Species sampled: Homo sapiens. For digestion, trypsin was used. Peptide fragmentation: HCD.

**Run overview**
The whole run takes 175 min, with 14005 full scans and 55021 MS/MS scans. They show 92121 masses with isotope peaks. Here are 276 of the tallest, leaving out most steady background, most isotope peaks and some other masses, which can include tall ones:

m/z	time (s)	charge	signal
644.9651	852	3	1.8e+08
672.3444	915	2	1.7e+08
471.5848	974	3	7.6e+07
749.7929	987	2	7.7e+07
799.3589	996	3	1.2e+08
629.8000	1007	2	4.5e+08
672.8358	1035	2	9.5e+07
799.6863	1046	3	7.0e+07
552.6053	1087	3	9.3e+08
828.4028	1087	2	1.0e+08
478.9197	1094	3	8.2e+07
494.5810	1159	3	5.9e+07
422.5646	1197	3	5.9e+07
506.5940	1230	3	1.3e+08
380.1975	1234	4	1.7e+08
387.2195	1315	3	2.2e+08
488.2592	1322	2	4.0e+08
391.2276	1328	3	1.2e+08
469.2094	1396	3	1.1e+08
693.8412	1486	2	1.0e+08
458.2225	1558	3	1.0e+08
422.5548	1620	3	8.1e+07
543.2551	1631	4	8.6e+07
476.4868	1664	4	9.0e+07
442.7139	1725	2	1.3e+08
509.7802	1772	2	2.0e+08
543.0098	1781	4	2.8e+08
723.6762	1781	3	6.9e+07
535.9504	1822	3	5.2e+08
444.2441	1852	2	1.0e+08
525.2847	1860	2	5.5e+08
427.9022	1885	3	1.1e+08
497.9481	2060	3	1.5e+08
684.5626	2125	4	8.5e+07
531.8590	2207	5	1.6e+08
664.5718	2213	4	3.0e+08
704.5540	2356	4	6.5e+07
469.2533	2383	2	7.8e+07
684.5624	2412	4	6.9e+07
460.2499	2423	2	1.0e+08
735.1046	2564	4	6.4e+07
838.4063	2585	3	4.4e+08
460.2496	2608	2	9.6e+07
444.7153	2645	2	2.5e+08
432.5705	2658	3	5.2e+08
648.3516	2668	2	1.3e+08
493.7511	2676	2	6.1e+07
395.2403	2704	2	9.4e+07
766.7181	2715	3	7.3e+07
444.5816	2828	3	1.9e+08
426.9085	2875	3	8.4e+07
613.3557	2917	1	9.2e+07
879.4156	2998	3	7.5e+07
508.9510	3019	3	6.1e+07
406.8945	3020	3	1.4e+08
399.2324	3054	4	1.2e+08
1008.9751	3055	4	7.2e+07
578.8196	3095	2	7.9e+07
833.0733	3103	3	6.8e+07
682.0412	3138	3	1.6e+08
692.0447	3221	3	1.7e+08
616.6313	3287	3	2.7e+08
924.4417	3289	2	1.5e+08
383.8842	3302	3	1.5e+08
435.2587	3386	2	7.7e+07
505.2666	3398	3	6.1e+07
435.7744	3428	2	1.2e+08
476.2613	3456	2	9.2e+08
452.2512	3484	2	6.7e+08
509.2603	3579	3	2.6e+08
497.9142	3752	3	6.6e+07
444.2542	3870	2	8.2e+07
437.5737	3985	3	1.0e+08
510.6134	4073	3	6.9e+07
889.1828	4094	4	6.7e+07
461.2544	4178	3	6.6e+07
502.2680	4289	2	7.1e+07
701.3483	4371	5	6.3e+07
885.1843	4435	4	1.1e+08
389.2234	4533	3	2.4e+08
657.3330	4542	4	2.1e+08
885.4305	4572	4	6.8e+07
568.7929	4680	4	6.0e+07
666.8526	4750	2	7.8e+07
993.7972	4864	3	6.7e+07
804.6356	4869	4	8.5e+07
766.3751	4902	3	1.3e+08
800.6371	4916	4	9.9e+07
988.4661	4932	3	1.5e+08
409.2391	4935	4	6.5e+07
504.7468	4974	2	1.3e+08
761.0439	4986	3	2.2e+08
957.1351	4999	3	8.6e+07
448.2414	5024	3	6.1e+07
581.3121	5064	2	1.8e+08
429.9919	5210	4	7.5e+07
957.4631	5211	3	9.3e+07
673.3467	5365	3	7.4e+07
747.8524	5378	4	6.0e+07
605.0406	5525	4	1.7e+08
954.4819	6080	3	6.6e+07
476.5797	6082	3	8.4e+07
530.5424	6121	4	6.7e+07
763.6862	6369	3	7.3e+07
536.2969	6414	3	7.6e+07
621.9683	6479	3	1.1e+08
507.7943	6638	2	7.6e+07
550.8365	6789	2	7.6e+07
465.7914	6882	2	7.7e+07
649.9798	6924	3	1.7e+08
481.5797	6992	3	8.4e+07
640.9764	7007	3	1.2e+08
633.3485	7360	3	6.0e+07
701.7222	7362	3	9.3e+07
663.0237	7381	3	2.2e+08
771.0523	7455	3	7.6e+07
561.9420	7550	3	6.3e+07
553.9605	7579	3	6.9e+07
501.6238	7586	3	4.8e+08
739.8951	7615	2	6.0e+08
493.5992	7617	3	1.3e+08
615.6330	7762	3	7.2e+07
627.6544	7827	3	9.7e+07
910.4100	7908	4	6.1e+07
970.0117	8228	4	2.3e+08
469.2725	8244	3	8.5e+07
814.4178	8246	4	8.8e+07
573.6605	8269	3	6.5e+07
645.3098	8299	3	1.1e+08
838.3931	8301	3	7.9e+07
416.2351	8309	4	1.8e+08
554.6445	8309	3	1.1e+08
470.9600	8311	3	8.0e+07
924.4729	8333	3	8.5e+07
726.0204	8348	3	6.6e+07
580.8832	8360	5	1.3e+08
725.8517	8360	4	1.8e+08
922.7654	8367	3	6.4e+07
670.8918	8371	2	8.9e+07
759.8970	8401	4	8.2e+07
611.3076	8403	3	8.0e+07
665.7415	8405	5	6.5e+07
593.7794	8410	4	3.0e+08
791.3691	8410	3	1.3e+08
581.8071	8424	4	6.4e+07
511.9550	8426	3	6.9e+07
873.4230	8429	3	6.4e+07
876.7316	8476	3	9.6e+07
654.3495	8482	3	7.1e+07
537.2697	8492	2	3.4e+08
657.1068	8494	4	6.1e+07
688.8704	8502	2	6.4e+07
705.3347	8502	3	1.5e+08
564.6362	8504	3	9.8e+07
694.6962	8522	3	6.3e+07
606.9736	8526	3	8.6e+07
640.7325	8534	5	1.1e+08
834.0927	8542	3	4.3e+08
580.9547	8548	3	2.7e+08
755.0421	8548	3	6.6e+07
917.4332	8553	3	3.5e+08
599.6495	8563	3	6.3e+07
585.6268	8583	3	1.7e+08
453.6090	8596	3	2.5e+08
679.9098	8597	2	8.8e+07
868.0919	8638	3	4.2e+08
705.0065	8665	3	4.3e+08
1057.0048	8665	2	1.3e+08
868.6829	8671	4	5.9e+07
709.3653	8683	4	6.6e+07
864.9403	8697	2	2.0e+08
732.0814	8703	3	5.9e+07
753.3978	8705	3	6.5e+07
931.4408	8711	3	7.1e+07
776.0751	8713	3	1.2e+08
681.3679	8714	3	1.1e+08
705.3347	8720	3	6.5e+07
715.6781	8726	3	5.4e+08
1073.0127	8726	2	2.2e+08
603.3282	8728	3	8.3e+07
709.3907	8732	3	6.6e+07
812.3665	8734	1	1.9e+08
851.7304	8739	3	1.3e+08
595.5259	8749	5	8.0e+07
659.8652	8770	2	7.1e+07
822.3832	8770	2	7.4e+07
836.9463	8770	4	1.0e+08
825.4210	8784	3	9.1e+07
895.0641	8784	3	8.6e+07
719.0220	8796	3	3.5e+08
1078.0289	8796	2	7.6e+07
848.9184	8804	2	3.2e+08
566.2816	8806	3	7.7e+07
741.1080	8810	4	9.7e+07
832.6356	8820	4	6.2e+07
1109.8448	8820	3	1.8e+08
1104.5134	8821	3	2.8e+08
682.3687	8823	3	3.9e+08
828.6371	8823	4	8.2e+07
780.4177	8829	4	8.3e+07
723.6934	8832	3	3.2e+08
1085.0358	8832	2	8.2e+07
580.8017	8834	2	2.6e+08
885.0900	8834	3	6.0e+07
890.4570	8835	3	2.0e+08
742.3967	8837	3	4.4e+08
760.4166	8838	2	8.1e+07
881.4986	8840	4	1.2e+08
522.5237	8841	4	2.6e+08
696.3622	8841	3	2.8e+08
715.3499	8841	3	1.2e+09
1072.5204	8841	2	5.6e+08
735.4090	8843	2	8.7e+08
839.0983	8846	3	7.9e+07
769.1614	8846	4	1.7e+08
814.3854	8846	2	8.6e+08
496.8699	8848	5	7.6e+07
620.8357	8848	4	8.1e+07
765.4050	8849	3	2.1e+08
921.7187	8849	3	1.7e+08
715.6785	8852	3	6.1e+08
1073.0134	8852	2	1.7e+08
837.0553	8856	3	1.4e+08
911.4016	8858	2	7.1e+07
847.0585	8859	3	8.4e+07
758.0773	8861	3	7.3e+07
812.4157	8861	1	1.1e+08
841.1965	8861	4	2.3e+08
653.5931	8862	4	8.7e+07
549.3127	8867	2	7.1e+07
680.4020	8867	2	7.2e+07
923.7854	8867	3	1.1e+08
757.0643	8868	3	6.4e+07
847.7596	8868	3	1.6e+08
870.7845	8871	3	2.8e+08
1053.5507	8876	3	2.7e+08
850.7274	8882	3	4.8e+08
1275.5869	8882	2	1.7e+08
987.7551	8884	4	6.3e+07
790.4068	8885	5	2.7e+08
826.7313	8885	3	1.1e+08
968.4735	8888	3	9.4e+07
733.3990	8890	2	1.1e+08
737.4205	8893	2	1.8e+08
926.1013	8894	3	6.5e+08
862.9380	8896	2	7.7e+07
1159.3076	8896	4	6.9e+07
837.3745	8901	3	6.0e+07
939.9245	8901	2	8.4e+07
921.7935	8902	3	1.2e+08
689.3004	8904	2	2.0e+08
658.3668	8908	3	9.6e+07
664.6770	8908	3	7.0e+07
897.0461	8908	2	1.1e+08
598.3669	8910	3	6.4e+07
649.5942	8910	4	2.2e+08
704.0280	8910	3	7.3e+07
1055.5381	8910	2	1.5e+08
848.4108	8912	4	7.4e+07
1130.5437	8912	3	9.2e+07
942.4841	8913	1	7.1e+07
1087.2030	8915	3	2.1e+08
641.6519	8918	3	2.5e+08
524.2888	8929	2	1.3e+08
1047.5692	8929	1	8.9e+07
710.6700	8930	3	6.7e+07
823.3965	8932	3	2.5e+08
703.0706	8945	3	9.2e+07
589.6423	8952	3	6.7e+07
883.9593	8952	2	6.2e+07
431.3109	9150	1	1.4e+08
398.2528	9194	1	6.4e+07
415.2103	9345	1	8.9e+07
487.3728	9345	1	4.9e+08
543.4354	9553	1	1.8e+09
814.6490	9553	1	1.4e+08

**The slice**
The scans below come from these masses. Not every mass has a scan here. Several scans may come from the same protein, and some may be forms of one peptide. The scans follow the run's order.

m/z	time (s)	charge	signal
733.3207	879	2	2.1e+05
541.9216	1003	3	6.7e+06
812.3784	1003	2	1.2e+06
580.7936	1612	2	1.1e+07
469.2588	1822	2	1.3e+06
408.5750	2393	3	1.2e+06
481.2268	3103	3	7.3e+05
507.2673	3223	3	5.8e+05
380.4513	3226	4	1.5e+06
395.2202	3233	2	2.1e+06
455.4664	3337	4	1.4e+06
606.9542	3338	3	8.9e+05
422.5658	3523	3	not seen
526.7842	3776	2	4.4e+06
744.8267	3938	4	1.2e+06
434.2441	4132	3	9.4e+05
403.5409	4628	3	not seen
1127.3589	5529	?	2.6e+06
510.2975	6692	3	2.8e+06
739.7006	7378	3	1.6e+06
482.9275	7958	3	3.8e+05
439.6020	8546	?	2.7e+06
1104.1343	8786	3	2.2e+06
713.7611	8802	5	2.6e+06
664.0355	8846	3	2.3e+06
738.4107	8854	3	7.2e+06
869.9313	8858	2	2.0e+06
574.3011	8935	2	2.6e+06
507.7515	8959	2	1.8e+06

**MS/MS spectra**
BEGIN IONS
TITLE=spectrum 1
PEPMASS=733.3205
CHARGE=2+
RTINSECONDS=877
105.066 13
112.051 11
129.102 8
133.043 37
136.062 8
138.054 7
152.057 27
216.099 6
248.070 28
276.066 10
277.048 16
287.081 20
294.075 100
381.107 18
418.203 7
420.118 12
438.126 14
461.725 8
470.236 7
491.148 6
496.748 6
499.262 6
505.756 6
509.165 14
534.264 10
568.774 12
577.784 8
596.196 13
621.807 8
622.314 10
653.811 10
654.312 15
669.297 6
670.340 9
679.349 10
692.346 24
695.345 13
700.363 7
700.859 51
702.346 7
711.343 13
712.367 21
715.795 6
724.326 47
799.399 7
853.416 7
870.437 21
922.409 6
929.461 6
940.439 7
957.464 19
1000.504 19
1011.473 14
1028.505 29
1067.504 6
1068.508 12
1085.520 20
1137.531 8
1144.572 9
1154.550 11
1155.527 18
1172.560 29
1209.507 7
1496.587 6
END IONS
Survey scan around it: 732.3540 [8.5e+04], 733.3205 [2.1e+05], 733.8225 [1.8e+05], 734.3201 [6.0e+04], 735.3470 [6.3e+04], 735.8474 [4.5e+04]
Peaks accounted for: y2 at 294.075 | imm(C(cam)) at 133.043 | b10 at 1028.505 | b12 at 1172.560 | int. SC(cam) at 248.070 | b6 at 712.367 | b8 at 870.437 | b11 at 1085.520 | b9 at 957.464 | a10 at 1000.504 | b12-NH3 at 1155.527 | y3 at 381.107 | b10-NH3 at 1011.473 | y5 at 509.165 | y4 at 438.126 | y6 at 596.196 | b6-NH3 at 695.345 | y4-H2O at 420.118 | b11-NH3 at 1068.508 | b12-H2O at 1154.550 | y2-H2O at 276.066 | b11-H2O^2 at 534.264 | b12-H2O^2 at 577.784 | b9-H2O^2 at 470.236 | b8-NH3 at 853.416 | y12 at 1209.507 | b9-NH3 at 940.439 | b7 at 799.399 | b10-H2O^2 at 505.756 | b11-H2O at 1067.504 | y13^2 at 669.297 | y5-H2O at 491.148
Best candidate: QQERVASASAGSC(cam)D
Match confidence: firm
Protein: Drebrin (DBN1, Q16643)

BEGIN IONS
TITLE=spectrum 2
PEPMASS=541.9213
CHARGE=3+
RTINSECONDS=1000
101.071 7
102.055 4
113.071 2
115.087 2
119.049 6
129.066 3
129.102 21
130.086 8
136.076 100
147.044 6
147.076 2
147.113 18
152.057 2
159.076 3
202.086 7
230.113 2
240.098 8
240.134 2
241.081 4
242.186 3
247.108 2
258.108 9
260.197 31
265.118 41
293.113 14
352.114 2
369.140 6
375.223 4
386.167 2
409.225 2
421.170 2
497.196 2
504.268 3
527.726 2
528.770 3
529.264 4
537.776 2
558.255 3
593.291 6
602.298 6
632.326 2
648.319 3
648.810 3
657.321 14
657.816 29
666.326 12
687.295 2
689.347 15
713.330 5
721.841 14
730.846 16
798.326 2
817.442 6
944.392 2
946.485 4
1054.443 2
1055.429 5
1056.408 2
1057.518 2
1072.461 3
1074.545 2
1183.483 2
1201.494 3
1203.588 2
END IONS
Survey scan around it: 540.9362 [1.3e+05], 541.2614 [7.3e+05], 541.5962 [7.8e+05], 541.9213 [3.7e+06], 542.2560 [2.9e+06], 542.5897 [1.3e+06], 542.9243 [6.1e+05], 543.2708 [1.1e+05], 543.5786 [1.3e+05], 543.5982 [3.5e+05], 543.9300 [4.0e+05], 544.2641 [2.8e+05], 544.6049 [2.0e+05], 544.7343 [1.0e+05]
Peaks accounted for: imm(Y) at 136.076 | a2 at 265.118 | y2 at 260.197 | y11-NH3^2 at 657.816 | y1-H2O at 129.102 | y1 at 147.113 | y12^2 at 730.846 | y6 at 689.347 | y11-H2O^2 at 657.321 | y12-H2O^2 at 721.841 | b2 at 293.113 | y11^2 at 666.326 | int. EQ at 258.108 | int. EQ-H2O at 240.098 | y1-NH3 at 130.086 | imm(Q) at 101.071 | y10-H2O^2 at 593.291 | y10^2 at 602.298 | y7 at 817.442 | imm(E) at 102.055 | y9-NH3^2 at 529.264 | y8 at 946.485 | y3 at 375.223 | y9-H2O^2 at 528.770 | y2-H2O at 242.186 | y4 at 504.268 | y10 at 1203.588 | y9 at 1074.545 | b3 at 421.170 | y9-NH3 at 1057.518 | y7^2 at 409.225 | int. EQ-CO at 230.113 | y9^2 at 537.776 | y5 at 632.326 | int. QEQ at 386.167
Best candidate: YEQEQEKGQEDLK
Match confidence: firm
Protein: Translation initiation factor IF-2, mitochondrial (MTIF2, P46199)

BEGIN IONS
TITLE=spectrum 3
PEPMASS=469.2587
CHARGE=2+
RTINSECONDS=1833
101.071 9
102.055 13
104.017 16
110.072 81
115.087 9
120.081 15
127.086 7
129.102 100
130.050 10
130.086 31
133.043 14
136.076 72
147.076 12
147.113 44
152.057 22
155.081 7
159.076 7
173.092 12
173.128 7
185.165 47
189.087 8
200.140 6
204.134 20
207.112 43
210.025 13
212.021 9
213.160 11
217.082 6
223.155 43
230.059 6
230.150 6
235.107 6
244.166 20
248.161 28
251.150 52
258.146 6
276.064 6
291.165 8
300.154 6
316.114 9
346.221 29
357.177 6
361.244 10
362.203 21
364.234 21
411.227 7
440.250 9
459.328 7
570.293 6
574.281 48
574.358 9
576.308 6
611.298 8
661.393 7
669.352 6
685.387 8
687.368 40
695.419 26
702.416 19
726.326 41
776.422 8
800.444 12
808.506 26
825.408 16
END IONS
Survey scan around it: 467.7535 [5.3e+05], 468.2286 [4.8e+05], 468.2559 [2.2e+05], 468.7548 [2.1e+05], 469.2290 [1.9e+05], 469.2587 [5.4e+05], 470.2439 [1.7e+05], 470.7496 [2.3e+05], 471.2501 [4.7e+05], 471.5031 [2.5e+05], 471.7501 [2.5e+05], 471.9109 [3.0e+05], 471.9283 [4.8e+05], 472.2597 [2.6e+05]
Peaks accounted for: y1-H2O at 129.102 | imm(H) at 110.072 | b2 at 251.150 | y6 at 574.281 | y1 at 147.113 | a2 at 223.155 | y7 at 687.368 | y1-NH3 at 130.086 | b3-H2O at 346.221 | y4 at 362.203 | b3 at 364.234 | y2 at 204.134 | y8 at 800.444 | y4-NH3^2 at 173.092 | y3 at 291.165 | y7-H2O at 669.352 | b5 at 576.308
Best candidate: HLIPDASGK
Match confidence: firm
Protein: FERM and PDZ domain-containing protein 4 (FRMPD4, Q14CM0)

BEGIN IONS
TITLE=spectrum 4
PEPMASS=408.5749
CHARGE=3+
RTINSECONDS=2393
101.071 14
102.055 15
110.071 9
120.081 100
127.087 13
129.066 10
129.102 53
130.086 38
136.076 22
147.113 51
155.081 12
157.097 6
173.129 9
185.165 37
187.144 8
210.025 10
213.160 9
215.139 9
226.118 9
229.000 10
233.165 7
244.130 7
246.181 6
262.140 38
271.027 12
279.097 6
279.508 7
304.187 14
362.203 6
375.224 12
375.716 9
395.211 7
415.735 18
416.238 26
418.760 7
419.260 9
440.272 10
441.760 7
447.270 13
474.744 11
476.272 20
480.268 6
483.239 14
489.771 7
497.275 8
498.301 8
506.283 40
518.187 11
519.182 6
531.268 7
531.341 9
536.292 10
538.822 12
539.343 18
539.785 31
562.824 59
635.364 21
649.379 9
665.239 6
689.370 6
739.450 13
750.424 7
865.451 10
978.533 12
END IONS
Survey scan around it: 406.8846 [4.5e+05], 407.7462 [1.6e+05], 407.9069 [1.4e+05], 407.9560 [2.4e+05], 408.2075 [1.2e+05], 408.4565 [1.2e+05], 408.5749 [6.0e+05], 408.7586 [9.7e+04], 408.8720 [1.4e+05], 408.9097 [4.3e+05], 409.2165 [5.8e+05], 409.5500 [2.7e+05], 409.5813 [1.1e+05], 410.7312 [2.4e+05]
Peaks accounted for: y9^2 at 562.824 | y1-H2O at 129.102 | y1 at 147.113 | y8^2 at 506.283 | y2 at 262.140 | y1-NH3 at 130.086 | a2 at 185.165 | b5 at 635.364 | y4 at 476.272 | imm(E) at 102.055 | y3 at 375.224 | int. LERH at 536.292 | b2 at 213.160 | imm(H) at 110.071 | b4 at 498.301 | y8-H2O^2 at 497.275 | y7^2 at 441.760 | y2-H2O at 244.130
Best candidate: VLERHITLDK
Match confidence: firm
Protein: N-acetylneuraminate-9-phosphate synthase (NANS, Q9NR45)

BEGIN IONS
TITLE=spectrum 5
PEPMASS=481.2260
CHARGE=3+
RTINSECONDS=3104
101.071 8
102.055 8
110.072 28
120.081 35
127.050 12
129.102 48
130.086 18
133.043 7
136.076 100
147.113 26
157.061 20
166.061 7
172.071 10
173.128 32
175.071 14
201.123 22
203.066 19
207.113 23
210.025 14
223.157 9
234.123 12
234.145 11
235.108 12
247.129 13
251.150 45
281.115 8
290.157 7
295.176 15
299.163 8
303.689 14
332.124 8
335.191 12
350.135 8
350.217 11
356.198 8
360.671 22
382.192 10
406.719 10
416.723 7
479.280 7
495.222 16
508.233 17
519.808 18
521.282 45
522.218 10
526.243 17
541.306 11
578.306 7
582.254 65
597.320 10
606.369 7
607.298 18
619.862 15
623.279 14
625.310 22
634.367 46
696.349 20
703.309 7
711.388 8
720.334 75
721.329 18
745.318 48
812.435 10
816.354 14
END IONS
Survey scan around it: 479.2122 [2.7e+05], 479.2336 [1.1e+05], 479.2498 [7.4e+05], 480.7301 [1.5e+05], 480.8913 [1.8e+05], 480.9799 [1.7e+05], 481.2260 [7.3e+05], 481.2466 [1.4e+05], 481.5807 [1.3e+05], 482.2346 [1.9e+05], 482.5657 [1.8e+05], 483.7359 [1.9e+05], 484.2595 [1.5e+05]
Peaks accounted for: imm(Y) at 136.076 | y5 at 582.254 | y6 at 745.318 | y1-H2O at 129.102 | b2 at 251.150 | imm(H) at 110.072 | y1 at 147.113 | b6 at 625.310 | b7 at 696.349 | y1-NH3 at 130.086 | b6-H2O at 607.298 | b5-H2O at 508.233 | b5 at 526.243 | y4 at 495.222 | y7 at 816.354 | y3 at 335.191 | y2 at 234.145 | b3 at 382.192 | a6 at 597.320 | a2 at 223.157 | imm(C(cam)) at 133.043
Best candidate: LHMGSVAYSC(cam)TSK via the M+1 peak
Match confidence: firm
Protein: FERM and PDZ domain-containing protein 4 (FRMPD4, Q14CM0)

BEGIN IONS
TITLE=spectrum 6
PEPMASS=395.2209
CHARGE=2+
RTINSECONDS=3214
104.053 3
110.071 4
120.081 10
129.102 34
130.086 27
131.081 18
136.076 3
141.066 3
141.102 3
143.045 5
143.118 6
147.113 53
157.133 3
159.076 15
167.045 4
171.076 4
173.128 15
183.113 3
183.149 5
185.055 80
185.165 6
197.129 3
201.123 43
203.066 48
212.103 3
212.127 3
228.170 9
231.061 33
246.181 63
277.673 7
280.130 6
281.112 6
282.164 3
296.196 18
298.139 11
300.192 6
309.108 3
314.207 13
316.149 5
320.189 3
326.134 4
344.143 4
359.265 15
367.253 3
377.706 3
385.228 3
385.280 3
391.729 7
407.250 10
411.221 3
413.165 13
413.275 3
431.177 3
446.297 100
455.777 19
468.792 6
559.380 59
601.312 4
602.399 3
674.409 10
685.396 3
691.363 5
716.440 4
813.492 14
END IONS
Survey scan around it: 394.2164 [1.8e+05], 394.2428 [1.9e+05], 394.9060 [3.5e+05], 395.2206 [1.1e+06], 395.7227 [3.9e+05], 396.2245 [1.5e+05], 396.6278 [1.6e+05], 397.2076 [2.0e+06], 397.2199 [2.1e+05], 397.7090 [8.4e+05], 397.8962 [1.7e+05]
Peaks accounted for: y4 at 446.297 | y2 at 246.181 | y5 at 559.380 | y1 at 147.113 | a2 at 203.066 | int. IS at 201.123 | y1-H2O at 129.102 | b2 at 231.061 | y1-NH3 at 130.086 | int. ISI-H2O at 296.196 | int. IS-CO at 173.128 | y3 at 359.265 | int. ISI at 314.207 | b4-H2O at 413.165 | y6 at 674.409 | y2-H2O at 228.170 | int. SIV at 300.192 | a3 at 316.149 | b3 at 344.143 | b3-H2O at 326.134 | int. ISIV at 413.275 | int. IS-H2O at 183.113 | b4 at 431.177
Best candidate: DDISIVK
Match confidence: firm
Protein: Translation initiation factor IF-2, mitochondrial (MTIF2, P46199)

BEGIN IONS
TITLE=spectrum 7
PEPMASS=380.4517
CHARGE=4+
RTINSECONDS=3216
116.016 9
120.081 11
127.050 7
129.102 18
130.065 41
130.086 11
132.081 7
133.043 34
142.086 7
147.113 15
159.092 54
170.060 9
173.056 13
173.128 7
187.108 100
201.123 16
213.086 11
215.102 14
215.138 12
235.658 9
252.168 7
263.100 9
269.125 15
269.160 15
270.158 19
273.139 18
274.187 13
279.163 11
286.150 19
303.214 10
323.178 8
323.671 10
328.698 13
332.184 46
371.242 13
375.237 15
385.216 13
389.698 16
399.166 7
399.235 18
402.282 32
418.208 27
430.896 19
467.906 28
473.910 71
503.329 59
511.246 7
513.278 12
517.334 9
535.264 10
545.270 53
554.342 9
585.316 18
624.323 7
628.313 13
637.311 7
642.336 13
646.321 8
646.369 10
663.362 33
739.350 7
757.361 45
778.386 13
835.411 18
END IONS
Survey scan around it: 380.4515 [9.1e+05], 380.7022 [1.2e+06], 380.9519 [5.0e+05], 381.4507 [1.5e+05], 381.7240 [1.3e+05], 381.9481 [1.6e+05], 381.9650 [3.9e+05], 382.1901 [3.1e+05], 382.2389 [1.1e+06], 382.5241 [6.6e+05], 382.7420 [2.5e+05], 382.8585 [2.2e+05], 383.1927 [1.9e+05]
Peaks accounted for: y11^3 at 473.910 | y4 at 503.329 | imm(W) at 159.092 | y5^2 at 332.184 | imm(C(cam)) at 133.043 | y5 at 663.362 | y3 at 402.282 | y7^2 at 418.208 | y10^3 at 430.896 | int. ERIW at 585.316 | y1-H2O at 129.102 | int. ERI at 399.235 | y7 at 835.411 | y6^2 at 389.698 | a2 at 201.123 | y1 at 147.113 | b3 at 385.216 | y6 at 778.386 | y1-NH3 at 130.086 | y2 at 303.214 | y5-NH3^2 at 323.671 | y5-H2O^2 at 323.178 | y4^2 at 252.168 | y8^2 at 511.246
Best candidate: VERIWGDC(cam)TVRK
Match confidence: firm
Protein: Serine--tRNA ligase, cytoplasmic (SARS1, P49591)

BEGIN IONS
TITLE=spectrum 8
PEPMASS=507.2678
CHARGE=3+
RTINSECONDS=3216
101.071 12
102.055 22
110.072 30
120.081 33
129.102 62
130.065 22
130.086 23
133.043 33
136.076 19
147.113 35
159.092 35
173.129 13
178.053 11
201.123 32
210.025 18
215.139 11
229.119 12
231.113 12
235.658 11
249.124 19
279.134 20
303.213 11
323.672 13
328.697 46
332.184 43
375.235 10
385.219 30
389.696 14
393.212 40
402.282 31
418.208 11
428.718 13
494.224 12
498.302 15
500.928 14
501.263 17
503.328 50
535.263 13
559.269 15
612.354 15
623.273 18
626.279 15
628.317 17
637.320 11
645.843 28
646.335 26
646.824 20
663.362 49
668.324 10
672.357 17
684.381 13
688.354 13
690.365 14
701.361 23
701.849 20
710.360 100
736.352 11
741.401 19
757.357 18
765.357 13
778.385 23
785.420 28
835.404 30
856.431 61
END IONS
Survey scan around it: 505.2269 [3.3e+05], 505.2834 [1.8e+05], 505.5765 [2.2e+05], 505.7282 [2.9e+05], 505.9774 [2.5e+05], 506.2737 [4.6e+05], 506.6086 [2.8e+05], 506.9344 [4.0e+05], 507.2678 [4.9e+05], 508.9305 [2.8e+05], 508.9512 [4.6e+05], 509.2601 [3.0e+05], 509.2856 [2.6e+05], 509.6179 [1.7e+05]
Peaks accounted for: y11^2 at 710.360 | y1-H2O at 129.102 | b7 at 856.431 | y4 at 503.328 | y5 at 663.362 | y5^2 at 332.184 | y1 at 147.113 | imm(W) at 159.092 | imm(C(cam)) at 133.043 | a2 at 201.123 | y3 at 402.282 | b3 at 385.219 | y7 at 835.404 | y10^2 at 645.843 | y5-NH3 at 646.335 | y6 at 778.385 | y11-H2O^2 at 701.361 | y1-NH3 at 130.086 | imm(E) at 102.055 | y11-NH3^2 at 701.849 | b6 at 741.401 | p-NH3^3 at 501.263 | b4 at 498.302 | y6^2 at 389.696 | p-H2O^3 at 500.928 | b7^2 at 428.718 | b5 at 684.381 | y5-NH3^2 at 323.672 | b2 at 229.119 | y10-NH3^2 at 637.320 | y7^2 at 418.208 | y2 at 303.213
Best candidate: VERIWGDC(cam)TVRK via the M+1 peak
Match confidence: firm
Protein: Serine--tRNA ligase, cytoplasmic (SARS1, P49591)

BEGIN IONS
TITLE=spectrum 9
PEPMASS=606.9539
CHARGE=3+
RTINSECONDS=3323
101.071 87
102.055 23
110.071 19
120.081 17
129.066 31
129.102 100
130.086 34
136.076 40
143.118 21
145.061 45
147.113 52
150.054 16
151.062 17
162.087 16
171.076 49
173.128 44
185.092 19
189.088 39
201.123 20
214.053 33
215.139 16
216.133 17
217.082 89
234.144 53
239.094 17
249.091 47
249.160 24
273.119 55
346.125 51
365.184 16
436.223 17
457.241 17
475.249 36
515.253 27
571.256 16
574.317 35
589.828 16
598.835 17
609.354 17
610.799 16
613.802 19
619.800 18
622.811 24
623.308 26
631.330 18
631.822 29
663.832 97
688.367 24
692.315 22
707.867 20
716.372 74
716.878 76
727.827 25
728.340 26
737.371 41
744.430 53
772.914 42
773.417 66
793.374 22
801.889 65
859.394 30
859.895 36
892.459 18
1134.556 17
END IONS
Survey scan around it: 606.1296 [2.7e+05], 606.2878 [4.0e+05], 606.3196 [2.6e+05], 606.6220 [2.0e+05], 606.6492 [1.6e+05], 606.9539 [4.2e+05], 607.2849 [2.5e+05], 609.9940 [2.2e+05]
Peaks accounted for: y1-H2O at 129.102 | y12^2 at 663.832 | b2 at 217.082 | y14^2 at 801.889 | y2 at 234.144 | y1 at 147.113 | b3 at 346.125 | y13^2 at 737.371 | a2 at 189.088 | y15^2 iso1 at 859.895 | y1-NH3 at 130.086 | y15^2 at 859.394 | b6-H2O at 728.340 | b13^2 at 727.827 | imm(E) at 102.055 | y14-NH3^2 at 793.374 | b12^2 at 692.315 | imm(H) at 110.071 | y2-H2O at 216.133 | imm(F) at 120.081 | y4 at 436.223 | b10^2 at 571.256 | y3 at 365.184
Best candidate: TDEFPRHGSNIEAMSK
Match confidence: firm
Protein: Acetyl-CoA acetyltransferase, cytosolic (ACAT2, Q9BWD1)

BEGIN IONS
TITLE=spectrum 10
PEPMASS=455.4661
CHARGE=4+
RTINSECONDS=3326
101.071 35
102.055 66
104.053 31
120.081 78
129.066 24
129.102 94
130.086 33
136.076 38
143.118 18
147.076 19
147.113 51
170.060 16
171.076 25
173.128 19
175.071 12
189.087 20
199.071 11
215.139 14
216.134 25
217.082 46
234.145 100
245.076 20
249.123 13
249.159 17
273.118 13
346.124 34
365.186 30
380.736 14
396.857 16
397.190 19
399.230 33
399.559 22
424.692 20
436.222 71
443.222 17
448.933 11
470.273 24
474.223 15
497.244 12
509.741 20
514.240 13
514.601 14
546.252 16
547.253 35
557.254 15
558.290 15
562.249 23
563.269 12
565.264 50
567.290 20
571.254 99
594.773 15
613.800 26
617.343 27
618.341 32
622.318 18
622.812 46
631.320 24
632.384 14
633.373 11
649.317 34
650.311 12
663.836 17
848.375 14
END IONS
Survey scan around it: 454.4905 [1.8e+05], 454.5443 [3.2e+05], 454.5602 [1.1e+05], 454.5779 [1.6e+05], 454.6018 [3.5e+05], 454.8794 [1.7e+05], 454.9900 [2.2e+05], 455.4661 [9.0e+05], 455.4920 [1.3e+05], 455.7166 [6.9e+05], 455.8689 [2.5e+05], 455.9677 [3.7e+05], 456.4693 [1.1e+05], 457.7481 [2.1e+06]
Same neutral mass as scan 9, in a different charge state and at about the same time. Recurring here: scan 9's b2, b3, b10^2, y1, y2, y3, y4 and y12^2.
Peaks accounted for: y2 at 234.145 | b10^2 at 571.254 | y1-H2O at 129.102 | imm(F) at 120.081 | y4 at 436.222 | imm(E) at 102.055 | y1 at 147.113 | y5 at 565.264 | b2 at 217.082 | y5-H2O at 547.253 | b3 at 346.124 | int. PRHGSN at 649.317 | y1-NH3 at 130.086 | imm(M) at 104.053 | y3 at 365.186 | y2-H2O at 216.134 | b10-H2O^2 at 562.249 | a2 at 189.087 | int. DE at 245.076 | y12^2 at 663.836 | b2-H2O at 199.071
Best candidate: TDEFPRHGSNIEAMSK
Match confidence: firm
Protein: Acetyl-CoA acetyltransferase, cytosolic (ACAT2, Q9BWD1)

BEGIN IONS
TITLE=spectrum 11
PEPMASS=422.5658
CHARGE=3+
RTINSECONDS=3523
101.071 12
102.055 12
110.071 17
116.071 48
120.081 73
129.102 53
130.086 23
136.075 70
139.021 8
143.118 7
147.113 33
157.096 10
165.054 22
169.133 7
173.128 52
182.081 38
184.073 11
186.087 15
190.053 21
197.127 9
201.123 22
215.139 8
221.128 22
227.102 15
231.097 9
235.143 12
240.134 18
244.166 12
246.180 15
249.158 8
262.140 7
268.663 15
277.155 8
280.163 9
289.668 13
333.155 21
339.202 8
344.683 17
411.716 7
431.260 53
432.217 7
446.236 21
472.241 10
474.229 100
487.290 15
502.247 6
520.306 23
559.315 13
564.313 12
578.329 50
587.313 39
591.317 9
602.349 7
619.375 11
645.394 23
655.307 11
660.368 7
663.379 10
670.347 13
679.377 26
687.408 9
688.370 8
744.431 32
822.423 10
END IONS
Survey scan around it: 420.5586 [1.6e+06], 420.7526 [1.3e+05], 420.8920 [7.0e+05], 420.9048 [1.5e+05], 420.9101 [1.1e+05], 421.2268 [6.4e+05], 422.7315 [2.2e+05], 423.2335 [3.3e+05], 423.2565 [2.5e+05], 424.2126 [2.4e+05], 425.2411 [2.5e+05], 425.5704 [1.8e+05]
Peaks accounted for: b4 at 474.229 | imm(F) at 120.081 | y1-H2O at 129.102 | y4 at 431.260 | y5 at 578.329 | b5 at 587.313 | y1 at 147.113 | y6 at 679.377 | y1-NH3 at 130.086 | int. FGQ at 333.155 | a4 at 446.236 | b6^2 at 344.683 | y2 at 246.180 | b6-H2O at 670.347 | a5 at 559.315 | y5^2 at 289.668 | imm(E) at 102.055 | imm(Q) at 101.071 | b9-NH3^2 at 502.247
Best candidate: TRSEITFGQVK
Match confidence: firm
Protein: Mitogen-activated protein kinase kinase kinase kinase 3 (MAP4K3, Q8IVH8)

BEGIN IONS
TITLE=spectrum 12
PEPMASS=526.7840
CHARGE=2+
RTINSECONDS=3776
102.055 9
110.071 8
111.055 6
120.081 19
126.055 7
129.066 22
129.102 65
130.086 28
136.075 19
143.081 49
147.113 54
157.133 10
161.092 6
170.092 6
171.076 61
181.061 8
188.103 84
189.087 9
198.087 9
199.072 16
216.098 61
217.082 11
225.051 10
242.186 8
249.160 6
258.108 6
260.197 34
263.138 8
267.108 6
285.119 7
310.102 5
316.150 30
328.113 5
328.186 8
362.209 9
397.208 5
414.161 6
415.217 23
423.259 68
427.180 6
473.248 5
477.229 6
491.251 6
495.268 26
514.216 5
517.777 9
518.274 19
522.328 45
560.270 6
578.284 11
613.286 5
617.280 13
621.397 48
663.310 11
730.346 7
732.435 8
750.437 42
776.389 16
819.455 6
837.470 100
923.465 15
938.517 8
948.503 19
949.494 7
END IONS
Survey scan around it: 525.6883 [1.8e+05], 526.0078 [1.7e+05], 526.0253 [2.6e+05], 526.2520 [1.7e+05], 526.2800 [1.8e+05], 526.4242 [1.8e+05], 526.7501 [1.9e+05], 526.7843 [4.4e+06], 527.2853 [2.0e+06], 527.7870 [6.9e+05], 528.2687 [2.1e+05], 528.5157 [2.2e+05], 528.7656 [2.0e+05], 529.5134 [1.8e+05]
Peaks accounted for: y7 at 837.470 | a2 at 188.103 | y3 at 423.259 | y1-H2O at 129.102 | int. TS-H2O at 171.076 | b2 at 216.098 | y1 at 147.113 | y5 at 621.397 | y4 at 522.328 | y6 at 750.437 | y2 at 260.197 | int. SEV at 316.150 | y1-NH3 at 130.086 | int. SEVV at 415.217 | imm(Y) at 136.075 | p-NH3^2 at 518.274 | b2-NH3 at 199.072 | int. SE at 217.082 | imm(E) at 102.055 | p-H2O^2 at 517.777 | int. TS at 189.087 | b2-H2O at 198.087 | int. VVY at 362.209 | int. VY at 263.138 | y8 at 938.517 | y6-H2O at 732.435 | int. EVV at 328.186 | y2-H2O at 242.186 | b3-H2O at 285.119 | y7-H2O at 819.455 | int. TS-CO at 161.092 | int. EVVY at 491.251 | b4-H2O at 414.161 | b6-NH3 at 613.286 | b5-NH3 at 514.216
Best candidate: NTSEVVYLK
Match confidence: firm
Protein: Disks large homolog 2 (DLG2, Q15700)

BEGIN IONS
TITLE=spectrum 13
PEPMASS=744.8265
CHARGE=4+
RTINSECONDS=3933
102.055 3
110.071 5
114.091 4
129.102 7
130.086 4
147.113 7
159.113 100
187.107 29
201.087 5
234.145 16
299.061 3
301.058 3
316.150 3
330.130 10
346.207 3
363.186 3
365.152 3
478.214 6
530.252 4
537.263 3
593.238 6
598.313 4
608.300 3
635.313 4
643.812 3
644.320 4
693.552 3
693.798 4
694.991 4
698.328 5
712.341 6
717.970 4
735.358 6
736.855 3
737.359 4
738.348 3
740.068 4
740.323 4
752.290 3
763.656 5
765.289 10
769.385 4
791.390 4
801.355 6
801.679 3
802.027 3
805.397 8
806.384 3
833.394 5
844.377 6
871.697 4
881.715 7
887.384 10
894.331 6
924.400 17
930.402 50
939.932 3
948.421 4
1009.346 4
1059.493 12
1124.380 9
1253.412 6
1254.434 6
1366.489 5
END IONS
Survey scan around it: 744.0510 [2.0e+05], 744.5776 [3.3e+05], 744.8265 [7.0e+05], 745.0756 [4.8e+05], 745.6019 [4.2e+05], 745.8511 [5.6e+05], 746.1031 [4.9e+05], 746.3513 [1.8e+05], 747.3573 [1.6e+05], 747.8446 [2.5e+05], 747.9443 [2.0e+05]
Peaks accounted for: a2 at 159.113 | y24^3 at 930.402 | b2 at 187.107 | y2 at 234.145 | y23^3 at 887.384 | y7 at 765.289 | y10 at 1124.380 | b14^2 at 805.397 | y1 at 147.113 | y1-H2O at 129.102 | y8 at 894.331 | y22^3 at 844.377 | y4 at 478.214 | y21^3 at 801.355 | y5 at 593.238 | y11 at 1253.412 | y20^3 at 763.656 | imm(H) at 110.071 | y12 at 1366.489 | p-H2O^4 at 740.068 | y9 at 1009.346 | b13^2 iso1 at 737.359 | y1-NH3 at 130.086 | p-NH3^4 at 740.323 | y19^3 at 717.970 | b23^3 at 871.697 | y13^2 at 752.290 | b13^2 at 736.855 | b14^3 at 537.263 | y3 at 363.186 | imm(E) at 102.055 | b3 at 316.150
Best candidate: SVEEELHQRGHVAHLEDDEGDDDESK via the M+1 peak
Match confidence: firm
Protein: Mitogen-activated protein kinase kinase kinase kinase 3 (MAP4K3, Q8IVH8)

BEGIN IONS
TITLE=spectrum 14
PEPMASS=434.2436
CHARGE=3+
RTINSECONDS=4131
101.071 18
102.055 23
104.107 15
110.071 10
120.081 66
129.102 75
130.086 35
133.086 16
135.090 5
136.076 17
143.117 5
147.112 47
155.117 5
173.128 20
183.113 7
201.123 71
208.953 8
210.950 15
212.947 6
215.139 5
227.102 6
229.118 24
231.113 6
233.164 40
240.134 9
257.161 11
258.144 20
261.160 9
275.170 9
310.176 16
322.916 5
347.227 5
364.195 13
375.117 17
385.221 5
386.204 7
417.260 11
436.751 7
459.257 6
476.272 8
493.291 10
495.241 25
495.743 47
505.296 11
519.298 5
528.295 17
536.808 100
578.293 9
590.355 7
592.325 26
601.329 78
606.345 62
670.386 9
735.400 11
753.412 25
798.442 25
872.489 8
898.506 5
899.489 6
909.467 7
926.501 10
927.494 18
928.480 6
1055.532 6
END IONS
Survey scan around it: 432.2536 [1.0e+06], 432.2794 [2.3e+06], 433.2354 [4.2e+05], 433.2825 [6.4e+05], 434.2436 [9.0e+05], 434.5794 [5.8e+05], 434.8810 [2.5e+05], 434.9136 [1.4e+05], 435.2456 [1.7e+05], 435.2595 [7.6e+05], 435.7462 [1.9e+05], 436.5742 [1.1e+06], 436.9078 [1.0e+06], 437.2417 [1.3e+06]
Peaks accounted for: y9^2 at 536.808 | y10^2 at 601.329 | y1-H2O at 129.102 | a2 at 201.123 | y1 at 147.112 | y1-NH3 at 130.086 | y10-H2O^2 at 592.325 | b2 at 229.118 | imm(E) at 102.055 | y2-NH3 at 258.144 | imm(Q) at 101.071 | y9-NH3^2 at 528.295 | y2-H2O at 257.161 | y8^2 at 493.291 | y2 at 275.170 | y7 at 872.489 | y7^2 at 436.751 | y3-NH3 at 386.204 | y3-H2O at 385.221
Best candidate: VESLERALQQK
Match confidence: firm
Protein: Transforming acidic coiled-coil-containing protein 1 (TACC1, O75410)

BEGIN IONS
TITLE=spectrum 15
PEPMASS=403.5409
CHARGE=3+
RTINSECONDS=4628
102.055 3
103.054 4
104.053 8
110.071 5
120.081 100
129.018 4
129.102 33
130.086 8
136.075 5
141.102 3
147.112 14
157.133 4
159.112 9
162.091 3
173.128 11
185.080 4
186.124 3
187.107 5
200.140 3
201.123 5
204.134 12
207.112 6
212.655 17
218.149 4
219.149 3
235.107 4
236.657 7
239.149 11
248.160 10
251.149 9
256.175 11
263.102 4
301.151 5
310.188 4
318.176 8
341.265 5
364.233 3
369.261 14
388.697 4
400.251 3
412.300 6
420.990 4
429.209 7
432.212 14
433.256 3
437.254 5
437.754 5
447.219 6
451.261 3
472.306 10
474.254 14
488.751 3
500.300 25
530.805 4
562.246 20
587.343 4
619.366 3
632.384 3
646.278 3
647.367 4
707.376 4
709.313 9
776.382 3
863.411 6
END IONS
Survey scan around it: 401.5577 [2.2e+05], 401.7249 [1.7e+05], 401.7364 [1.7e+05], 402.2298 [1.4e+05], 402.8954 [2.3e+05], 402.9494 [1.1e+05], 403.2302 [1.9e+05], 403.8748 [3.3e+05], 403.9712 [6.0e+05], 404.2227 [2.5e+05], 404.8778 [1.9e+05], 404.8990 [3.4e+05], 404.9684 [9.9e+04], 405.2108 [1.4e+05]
Peaks accounted for: b2-NH3^2 at 120.081 | y1-H2O at 129.102 | b4 at 500.300 | y5 at 562.246 | b3 at 369.261 | y1 at 147.112 | y2 at 204.134 | b2 at 256.175 | b2-NH3 at 239.149 | a4 at 472.306 | y6 at 709.313 | imm(M) at 104.053 | y3 at 318.176 | y1-NH3 at 130.086 | y4-H2O at 429.209 | y4 at 447.219 | y2-NH3 at 187.107 | y3-NH3 at 301.151 | a3 at 341.265 | b5 at 647.367 | int. FD-CO at 235.107 | int. FD at 263.102 | imm(E) at 102.055 | y2-H2O at 186.124
Best candidate: VRLMFDENGK
Match confidence: firm
Protein: Translation initiation factor IF-2, mitochondrial (MTIF2, P46199)

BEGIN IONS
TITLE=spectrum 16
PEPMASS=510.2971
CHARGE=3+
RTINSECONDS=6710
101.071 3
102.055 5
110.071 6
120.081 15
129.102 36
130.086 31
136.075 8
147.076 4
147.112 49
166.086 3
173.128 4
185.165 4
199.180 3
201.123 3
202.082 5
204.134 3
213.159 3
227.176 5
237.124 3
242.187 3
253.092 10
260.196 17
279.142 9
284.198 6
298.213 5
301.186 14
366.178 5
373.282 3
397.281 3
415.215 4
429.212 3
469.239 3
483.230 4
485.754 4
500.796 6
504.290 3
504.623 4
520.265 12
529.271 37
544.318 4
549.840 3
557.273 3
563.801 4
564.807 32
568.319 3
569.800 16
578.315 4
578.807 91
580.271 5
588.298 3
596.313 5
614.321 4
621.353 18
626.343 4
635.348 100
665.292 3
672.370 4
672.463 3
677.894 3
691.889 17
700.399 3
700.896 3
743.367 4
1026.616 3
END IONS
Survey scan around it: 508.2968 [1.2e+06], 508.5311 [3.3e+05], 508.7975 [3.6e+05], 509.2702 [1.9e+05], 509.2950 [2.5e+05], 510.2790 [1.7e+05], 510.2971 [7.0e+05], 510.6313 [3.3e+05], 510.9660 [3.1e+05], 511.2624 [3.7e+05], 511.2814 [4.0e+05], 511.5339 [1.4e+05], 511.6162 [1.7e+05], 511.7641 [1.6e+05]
Peaks accounted for: b11^2 at 635.348 | b10^2 at 578.807 | y1 at 147.112 | b9^2 at 529.271 | y1-H2O at 129.102 | y1-NH3 at 130.086 | b12^2 at 691.889 | y2 at 260.196 | b10-H2O^2 at 569.800 | b9-H2O^2 at 520.265 | b4^2 at 279.142 | imm(E) at 102.055 | int. SN at 202.082 | int. II at 227.176 | b8^2 at 485.754 | int. LS-CO at 173.128 | b11-H2O^2 at 626.343 | int. VL-CO at 185.165 | p-NH3^3 at 504.623 | y10^2 at 544.318 | y3 at 373.282 | b4 at 557.273 | b7^2 at 429.212 | y2-H2O at 242.187 | y6 at 672.463 | p-H2O^3 at 504.290 | int. II-CO at 199.180 | int. LS at 201.123 | int. VL at 213.159
Best candidate: RERDSNVLSVIIK
Match confidence: firm
Protein: Translation initiation factor IF-2, mitochondrial (MTIF2, P46199)

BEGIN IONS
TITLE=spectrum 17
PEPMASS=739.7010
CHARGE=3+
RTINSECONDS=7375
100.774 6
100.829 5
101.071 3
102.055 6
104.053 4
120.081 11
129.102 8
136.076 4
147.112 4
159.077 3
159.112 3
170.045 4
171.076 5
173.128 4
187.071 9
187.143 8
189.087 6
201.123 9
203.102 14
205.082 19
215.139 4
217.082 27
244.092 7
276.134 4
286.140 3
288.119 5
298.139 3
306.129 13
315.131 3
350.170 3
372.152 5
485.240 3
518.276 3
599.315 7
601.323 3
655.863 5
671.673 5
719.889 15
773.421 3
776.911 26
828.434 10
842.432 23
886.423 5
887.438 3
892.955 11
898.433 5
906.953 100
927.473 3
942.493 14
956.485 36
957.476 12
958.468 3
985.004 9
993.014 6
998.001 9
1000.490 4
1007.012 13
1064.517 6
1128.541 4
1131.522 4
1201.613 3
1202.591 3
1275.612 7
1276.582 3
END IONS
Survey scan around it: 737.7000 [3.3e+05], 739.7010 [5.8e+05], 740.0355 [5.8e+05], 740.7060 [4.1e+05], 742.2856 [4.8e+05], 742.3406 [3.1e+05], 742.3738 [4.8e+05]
Peaks accounted for: b16^2 at 906.953 | b17^2 at 956.485 | int. TD at 217.082 | b14^2 at 776.911 | b15^2 at 842.432 | y2 at 205.082 | b13^2 at 719.889 | y3 at 306.129 | b18^2 at 1007.012 | y2-H2O at 187.071 | b18-H2O^2 at 998.001 | int. VT at 201.123 | int. TL-CO at 187.143 | b11^2 at 599.315 | int. EN at 244.092 | int. TD-CO at 189.087 | b19^2 at 1064.517 | imm(E) at 102.055 | b12^2 at 655.863 | b16-NH3^2 at 898.433 | y3-H2O at 288.119 | int. TL at 215.139 | imm(M) at 104.053 | int. VT-CO at 173.128 | b5 at 485.240 | imm(Q) at 101.071
Best candidate: AAARDVTLENRLQNMEVTDA
Match confidence: firm
Protein: Serine--tRNA ligase, cytoplasmic (SARS1, P49591)

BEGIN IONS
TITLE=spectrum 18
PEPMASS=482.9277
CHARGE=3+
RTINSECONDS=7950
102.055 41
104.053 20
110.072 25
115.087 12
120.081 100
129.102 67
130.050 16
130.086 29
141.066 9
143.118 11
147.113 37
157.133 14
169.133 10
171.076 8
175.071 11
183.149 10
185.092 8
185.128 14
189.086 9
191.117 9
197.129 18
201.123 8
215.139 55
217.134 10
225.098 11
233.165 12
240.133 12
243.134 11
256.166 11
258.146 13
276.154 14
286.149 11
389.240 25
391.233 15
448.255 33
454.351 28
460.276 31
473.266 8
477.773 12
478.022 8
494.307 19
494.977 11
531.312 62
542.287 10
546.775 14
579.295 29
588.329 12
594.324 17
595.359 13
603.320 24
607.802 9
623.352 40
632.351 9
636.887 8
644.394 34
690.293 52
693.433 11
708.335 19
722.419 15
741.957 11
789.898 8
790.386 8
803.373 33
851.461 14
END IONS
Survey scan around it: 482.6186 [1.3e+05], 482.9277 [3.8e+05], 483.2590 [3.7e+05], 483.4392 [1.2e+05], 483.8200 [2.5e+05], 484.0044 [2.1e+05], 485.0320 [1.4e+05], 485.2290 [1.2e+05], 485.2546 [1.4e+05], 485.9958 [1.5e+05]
Peaks accounted for: no ion series assigned
Best candidate: none found

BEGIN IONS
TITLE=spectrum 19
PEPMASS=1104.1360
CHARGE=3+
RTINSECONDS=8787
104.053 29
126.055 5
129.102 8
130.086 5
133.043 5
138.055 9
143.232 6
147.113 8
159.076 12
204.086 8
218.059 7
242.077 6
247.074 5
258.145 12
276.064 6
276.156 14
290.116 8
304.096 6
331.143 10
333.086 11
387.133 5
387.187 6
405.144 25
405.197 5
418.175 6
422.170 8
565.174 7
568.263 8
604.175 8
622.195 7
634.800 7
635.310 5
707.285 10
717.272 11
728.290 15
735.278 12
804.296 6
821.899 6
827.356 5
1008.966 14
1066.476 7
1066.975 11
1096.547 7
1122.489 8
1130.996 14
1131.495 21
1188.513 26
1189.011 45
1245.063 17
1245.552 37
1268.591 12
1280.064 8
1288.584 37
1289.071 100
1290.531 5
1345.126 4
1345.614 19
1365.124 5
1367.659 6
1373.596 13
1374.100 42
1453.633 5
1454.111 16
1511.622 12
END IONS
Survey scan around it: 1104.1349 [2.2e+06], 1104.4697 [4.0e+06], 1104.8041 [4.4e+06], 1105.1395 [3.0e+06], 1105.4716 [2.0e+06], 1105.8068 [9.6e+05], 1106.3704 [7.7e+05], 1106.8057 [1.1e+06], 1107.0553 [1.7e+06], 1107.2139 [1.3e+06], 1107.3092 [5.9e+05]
Peaks accounted for: y19^2 iso1 at 1189.011 | y21^2 at 1288.584 | imm(M) at 104.053 | y19^2 at 1188.513 | b4 at 405.144 | y18^2 iso1 at 1131.495 | y20^2 at 1245.063 | y5 at 728.290 | y16^2 at 1008.966 | y2 at 276.156 | y18^2 at 1130.996 | y2-H2O at 258.145 | b7 at 735.278 | b2 at 159.076 | y10 at 1268.591 | y17^2 iso1 at 1066.975 | int. DC(cam)G at 333.086 | b7-H2O at 717.272 | a7 at 707.285 | int. C(cam)GL at 331.143 | y4 at 568.263 | y1 at 147.113 | y18-NH3^2 at 1122.489 | y21-NH3^2 at 1280.064 | b3 at 290.116 | y1-H2O at 129.102 | y10^2 at 634.800 | y8 at 1096.547 | b5 at 565.174 | b6 at 622.195 | int. C(cam)G at 218.059 | y17^2 at 1066.476 | int. GMD at 304.096 | y11 at 1367.659 | y3-H2O at 387.187 | int. C(cam)GLS at 418.175 | y13^2 at 821.899 | int. DC(cam) at 276.064 | b8-H2O at 804.296 | int. MD at 247.074 | y6 at 827.356 | imm(C(cam)) at 133.043 | y1-NH3 at 130.086 | b4-H2O at 387.133 | y3 at 405.197 | y23-NH3^2 at 1365.124 | y22^2 at 1345.126
Best candidate: TGMDC(cam)GLSLDEDNMEFQVGDRIVC(cam)YEEK
Match confidence: firm
Protein: Translation initiation factor IF-2, mitochondrial (MTIF2, P46199)

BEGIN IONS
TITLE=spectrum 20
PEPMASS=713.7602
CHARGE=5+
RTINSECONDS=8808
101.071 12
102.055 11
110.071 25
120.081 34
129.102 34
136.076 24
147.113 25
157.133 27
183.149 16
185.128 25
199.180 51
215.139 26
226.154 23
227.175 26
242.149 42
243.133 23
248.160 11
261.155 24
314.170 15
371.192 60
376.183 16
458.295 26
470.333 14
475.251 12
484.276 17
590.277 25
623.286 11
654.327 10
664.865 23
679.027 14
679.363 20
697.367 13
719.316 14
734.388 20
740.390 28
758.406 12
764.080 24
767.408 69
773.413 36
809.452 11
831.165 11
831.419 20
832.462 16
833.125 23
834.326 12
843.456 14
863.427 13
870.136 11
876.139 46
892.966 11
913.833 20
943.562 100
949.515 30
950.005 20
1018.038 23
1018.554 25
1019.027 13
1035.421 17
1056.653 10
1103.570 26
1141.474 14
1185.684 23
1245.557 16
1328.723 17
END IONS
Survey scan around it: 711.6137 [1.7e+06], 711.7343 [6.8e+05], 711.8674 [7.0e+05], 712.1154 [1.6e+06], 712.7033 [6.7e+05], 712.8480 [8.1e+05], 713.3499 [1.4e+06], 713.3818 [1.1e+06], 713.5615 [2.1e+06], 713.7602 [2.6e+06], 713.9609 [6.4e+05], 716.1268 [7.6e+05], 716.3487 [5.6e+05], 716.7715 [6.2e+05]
Peaks accounted for: b20^3 at 773.413 | y1-H2O at 129.102 | imm(F) at 120.081 | b16^2 at 949.515 | b19^3 at 740.390 | a2 at 215.139 | y5 at 590.277 | y1 at 147.113 | imm(H) at 110.071 | y2 at 261.155 | b2 at 243.133 | b17^2 at 1018.038 | b17^3 iso1 at 679.363 | y9 at 1035.421 | y11 at 1245.557 | y3 at 376.183 | b3 at 314.170 | b17^3 at 679.027 | b22^3 at 843.456 | y6 at 719.316 | y4 at 475.251 | y11^2 at 623.286 | b15^2 at 892.966 | imm(E) at 102.055
Best candidate: LEAERFENLREIGNLLHPSVPISNDEDVDNK via the M+2 peak
Match confidence: good
Protein: Serine--tRNA ligase, cytoplasmic (SARS1, P49591)

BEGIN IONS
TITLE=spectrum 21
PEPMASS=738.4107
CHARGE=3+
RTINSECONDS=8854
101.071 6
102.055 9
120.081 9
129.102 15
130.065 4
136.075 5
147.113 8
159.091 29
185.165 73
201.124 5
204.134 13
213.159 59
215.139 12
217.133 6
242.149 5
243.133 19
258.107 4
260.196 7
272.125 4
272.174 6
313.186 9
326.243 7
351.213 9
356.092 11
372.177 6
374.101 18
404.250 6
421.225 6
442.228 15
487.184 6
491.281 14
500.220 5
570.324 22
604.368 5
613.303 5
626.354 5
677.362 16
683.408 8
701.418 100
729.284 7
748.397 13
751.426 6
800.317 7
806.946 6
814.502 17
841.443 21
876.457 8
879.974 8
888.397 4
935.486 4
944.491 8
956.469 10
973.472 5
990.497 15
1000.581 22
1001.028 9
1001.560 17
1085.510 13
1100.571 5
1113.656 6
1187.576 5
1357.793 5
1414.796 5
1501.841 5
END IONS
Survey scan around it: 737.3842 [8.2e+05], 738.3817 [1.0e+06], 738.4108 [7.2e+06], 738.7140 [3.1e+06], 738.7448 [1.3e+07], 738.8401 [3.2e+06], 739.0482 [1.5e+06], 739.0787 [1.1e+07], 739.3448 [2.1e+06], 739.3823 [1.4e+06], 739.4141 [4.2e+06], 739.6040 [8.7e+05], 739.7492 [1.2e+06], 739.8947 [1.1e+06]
Peaks accounted for: y6 at 701.418 | a2 at 185.165 | b2 at 213.159 | imm(W) at 159.091 | y8 at 1000.581 | int. PSKEK at 570.324 | int. IE at 243.133 | y7 at 814.502 | int. PSKE at 442.228 | int. IE-CO at 215.139 | y17^2 at 1001.028 | int. PSK at 313.186 | imm(F) at 120.081 | y6^2 at 351.213 | imm(E) at 102.055 | y6-H2O at 683.408 | y16^2 at 944.491 | y15^2 at 879.974 | y2 at 260.196 | b3 at 326.243 | y13^2 at 751.426 | y9 at 1113.656 | int. IEE at 372.177 | y14-NH3^2 at 806.946 | imm(Q) at 101.071 | y12 at 1414.796 | y11 at 1357.793 | y13 at 1501.841 | y5 at 604.368 | b10 at 1100.571 | int. EQ at 258.107 | b9-H2O at 935.486
Best candidate: LVIEEQSGPFIWIPSKEKL
Match confidence: firm
Protein: Disks large homolog 2 (DLG2, Q15700)

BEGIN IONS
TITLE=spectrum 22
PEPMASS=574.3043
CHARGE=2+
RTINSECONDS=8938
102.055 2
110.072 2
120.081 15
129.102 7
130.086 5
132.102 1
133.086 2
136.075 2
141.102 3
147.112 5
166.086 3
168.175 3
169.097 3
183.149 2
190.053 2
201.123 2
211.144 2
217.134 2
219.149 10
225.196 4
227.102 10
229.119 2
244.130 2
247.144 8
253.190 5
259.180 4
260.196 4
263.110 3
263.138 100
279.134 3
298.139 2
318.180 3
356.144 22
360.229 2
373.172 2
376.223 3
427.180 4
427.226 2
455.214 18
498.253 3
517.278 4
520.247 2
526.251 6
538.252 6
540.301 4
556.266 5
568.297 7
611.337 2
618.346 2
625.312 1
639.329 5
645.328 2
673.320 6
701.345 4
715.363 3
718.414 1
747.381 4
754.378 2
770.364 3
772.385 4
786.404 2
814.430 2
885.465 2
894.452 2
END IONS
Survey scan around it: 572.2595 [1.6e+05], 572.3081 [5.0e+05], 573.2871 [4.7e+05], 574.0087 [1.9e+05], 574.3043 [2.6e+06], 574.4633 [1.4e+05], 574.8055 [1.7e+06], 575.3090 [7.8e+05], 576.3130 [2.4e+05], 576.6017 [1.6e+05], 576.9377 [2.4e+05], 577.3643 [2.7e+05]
Peaks accounted for: y2 at 263.138 | int. PEE at 356.144 | int. PEEV at 455.214 | imm(F) at 120.081 | int. PE at 227.102 | a2 at 219.149 | b2 at 247.144 | int. PEEVL at 568.297 | b6 at 673.320 | b7 at 772.385 | int. APEE at 427.180 | y6-H2O at 715.363 | int. AP at 169.097 | y3 at 376.223 | b3 at 318.180 | int. AP-CO at 141.102 | y1 at 166.086 | int. LP at 211.144 | int. APE at 298.139 | int. EV-CO at 201.123 | a6 at 645.328 | b7-H2O at 754.378 | imm(E) at 102.055 | int. EV at 229.119 | int. LP-CO at 183.149 | b8 at 885.465
Best candidate: FVAPEEVLPF
Match confidence: firm
Protein: Translation initiation factor eIF2B subunit beta (EIF2B2, P49770)

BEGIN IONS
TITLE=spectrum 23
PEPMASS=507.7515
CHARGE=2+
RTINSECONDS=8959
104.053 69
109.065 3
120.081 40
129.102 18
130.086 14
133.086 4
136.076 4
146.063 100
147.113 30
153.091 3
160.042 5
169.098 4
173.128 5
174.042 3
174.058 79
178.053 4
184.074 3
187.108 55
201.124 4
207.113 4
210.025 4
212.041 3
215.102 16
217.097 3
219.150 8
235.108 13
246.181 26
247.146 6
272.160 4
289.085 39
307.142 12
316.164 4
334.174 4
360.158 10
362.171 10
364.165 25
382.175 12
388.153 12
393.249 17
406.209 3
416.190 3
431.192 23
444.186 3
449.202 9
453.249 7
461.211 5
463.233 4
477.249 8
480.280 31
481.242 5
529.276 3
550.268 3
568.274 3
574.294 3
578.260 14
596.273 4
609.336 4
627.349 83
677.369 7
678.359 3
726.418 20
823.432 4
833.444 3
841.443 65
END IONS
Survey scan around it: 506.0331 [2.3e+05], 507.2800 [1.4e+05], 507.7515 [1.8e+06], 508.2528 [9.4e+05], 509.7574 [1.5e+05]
Peaks accounted for: a1 at 146.063 | y5 at 627.349 | b1 at 174.058 | imm(M) at 104.053 | y7 at 841.443 | int. DV-CO at 187.108 | imm(F) at 120.081 | b2 at 289.085 | y4 at 480.280 | y1 at 147.113 | y2 at 246.181 | int. FSF-H2O at 364.165 | y6 at 726.418 | y1-H2O at 129.102 | y3 at 393.249 | int. DV at 215.102 | y1-NH3 at 130.086 | int. FS at 235.108 | int. FSF at 382.175 | b3 at 388.153 | int. DVF at 362.171 | a3 at 360.158 | int. DVFS at 449.202 | int. VF-CO at 219.150 | int. VF at 247.146 | int. VFSF at 481.242 | int. VFS at 334.174 | y7-H2O at 823.432 | y5-H2O at 609.336 | int. VFS-H2O at 316.164 | int. FS-CO at 207.113 | int. FS-H2O at 217.097
Best candidate: (ac)-MDVFSFVK
Match confidence: firm
Protein: FERM and PDZ domain-containing protein 4 (FRMPD4, Q14CM0)

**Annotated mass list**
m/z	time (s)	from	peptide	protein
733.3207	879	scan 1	QQERVASASAGSC(cam)D	DBN1
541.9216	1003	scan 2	YEQEQEKGQEDLK	MTIF2
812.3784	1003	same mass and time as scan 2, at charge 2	YEQEQEKGQEDLK	MTIF2
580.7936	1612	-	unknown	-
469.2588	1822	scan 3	HLIPDASGK	FRMPD4
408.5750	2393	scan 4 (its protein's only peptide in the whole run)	VLERHITLDK	NANS (rests on one peptide)
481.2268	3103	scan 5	LHMGSVAYSC(cam)TSK via the M+1 peak	FRMPD4
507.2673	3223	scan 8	VERIWGDC(cam)TVRK via the M+1 peak	SARS1
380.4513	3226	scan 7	VERIWGDC(cam)TVRK	SARS1
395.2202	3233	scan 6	DDISIVK	MTIF2
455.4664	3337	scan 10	TDEFPRHGSNIEAMSK	ACAT2
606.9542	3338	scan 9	TDEFPRHGSNIEAMSK	ACAT2
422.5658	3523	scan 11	TRSEITFGQVK	MAP4K3
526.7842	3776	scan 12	NTSEVVYLK	DLG2
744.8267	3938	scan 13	SVEEELHQRGHVAHLEDDEGDDDESK via the M+1 peak	MAP4K3
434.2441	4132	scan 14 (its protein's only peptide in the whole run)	VESLERALQQK	TACC1 (rests on one peptide)
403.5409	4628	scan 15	VRLMFDENGK	MTIF2
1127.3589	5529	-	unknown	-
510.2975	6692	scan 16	RERDSNVLSVIIK	MTIF2
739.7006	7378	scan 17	AAARDVTLENRLQNMEVTDA	SARS1
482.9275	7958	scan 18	unknown	-
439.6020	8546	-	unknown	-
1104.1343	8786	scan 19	TGMDC(cam)GLSLDEDNMEFQVGDRIVC(cam)YEEK	MTIF2
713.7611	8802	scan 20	LEAERFENLREIGNLLHPSVPISNDEDVDNK via the M+2 peak	SARS1
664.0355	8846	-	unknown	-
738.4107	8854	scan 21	LVIEEQSGPFIWIPSKEKL	DLG2
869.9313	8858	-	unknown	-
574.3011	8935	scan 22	FVAPEEVLPF	EIF2B2
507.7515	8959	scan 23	(ac)-MDVFSFVK	FRMPD4

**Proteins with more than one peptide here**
- Scans 2, 6, 15, 16 and 19: 5 peptides of Translation initiation factor IF-2, mitochondrial (MTIF2, P46199). These scans cover residues 396-405, 449-461, 509-521 and 681-715 of its 727 residues.
- Scans 3, 5 and 23: 3 peptides of FERM and PDZ domain-containing protein 4 (FRMPD4, Q14CM0). These scans cover residues 1-8, 1014-1026 and 1246-1254 of its 1322 residues.
- Scans 7, 8, 17 and 20: 3 peptides of Serine--tRNA ligase, cytoplasmic (SARS1, P49591). These scans cover residues 124-166 and 495-514 of its 514 residues.
- Scans 11 and 13: 2 peptides of Mitogen-activated protein kinase kinase kinase kinase 3 (MAP4K3, Q8IVH8). These scans cover residues 327-337 and 398-423 of its 894 residues.
- Scans 12 and 21: 2 peptides of Disks large homolog 2 (DLG2, Q15700). These scans cover residues 267-275 and 852-870 of its 870 residues.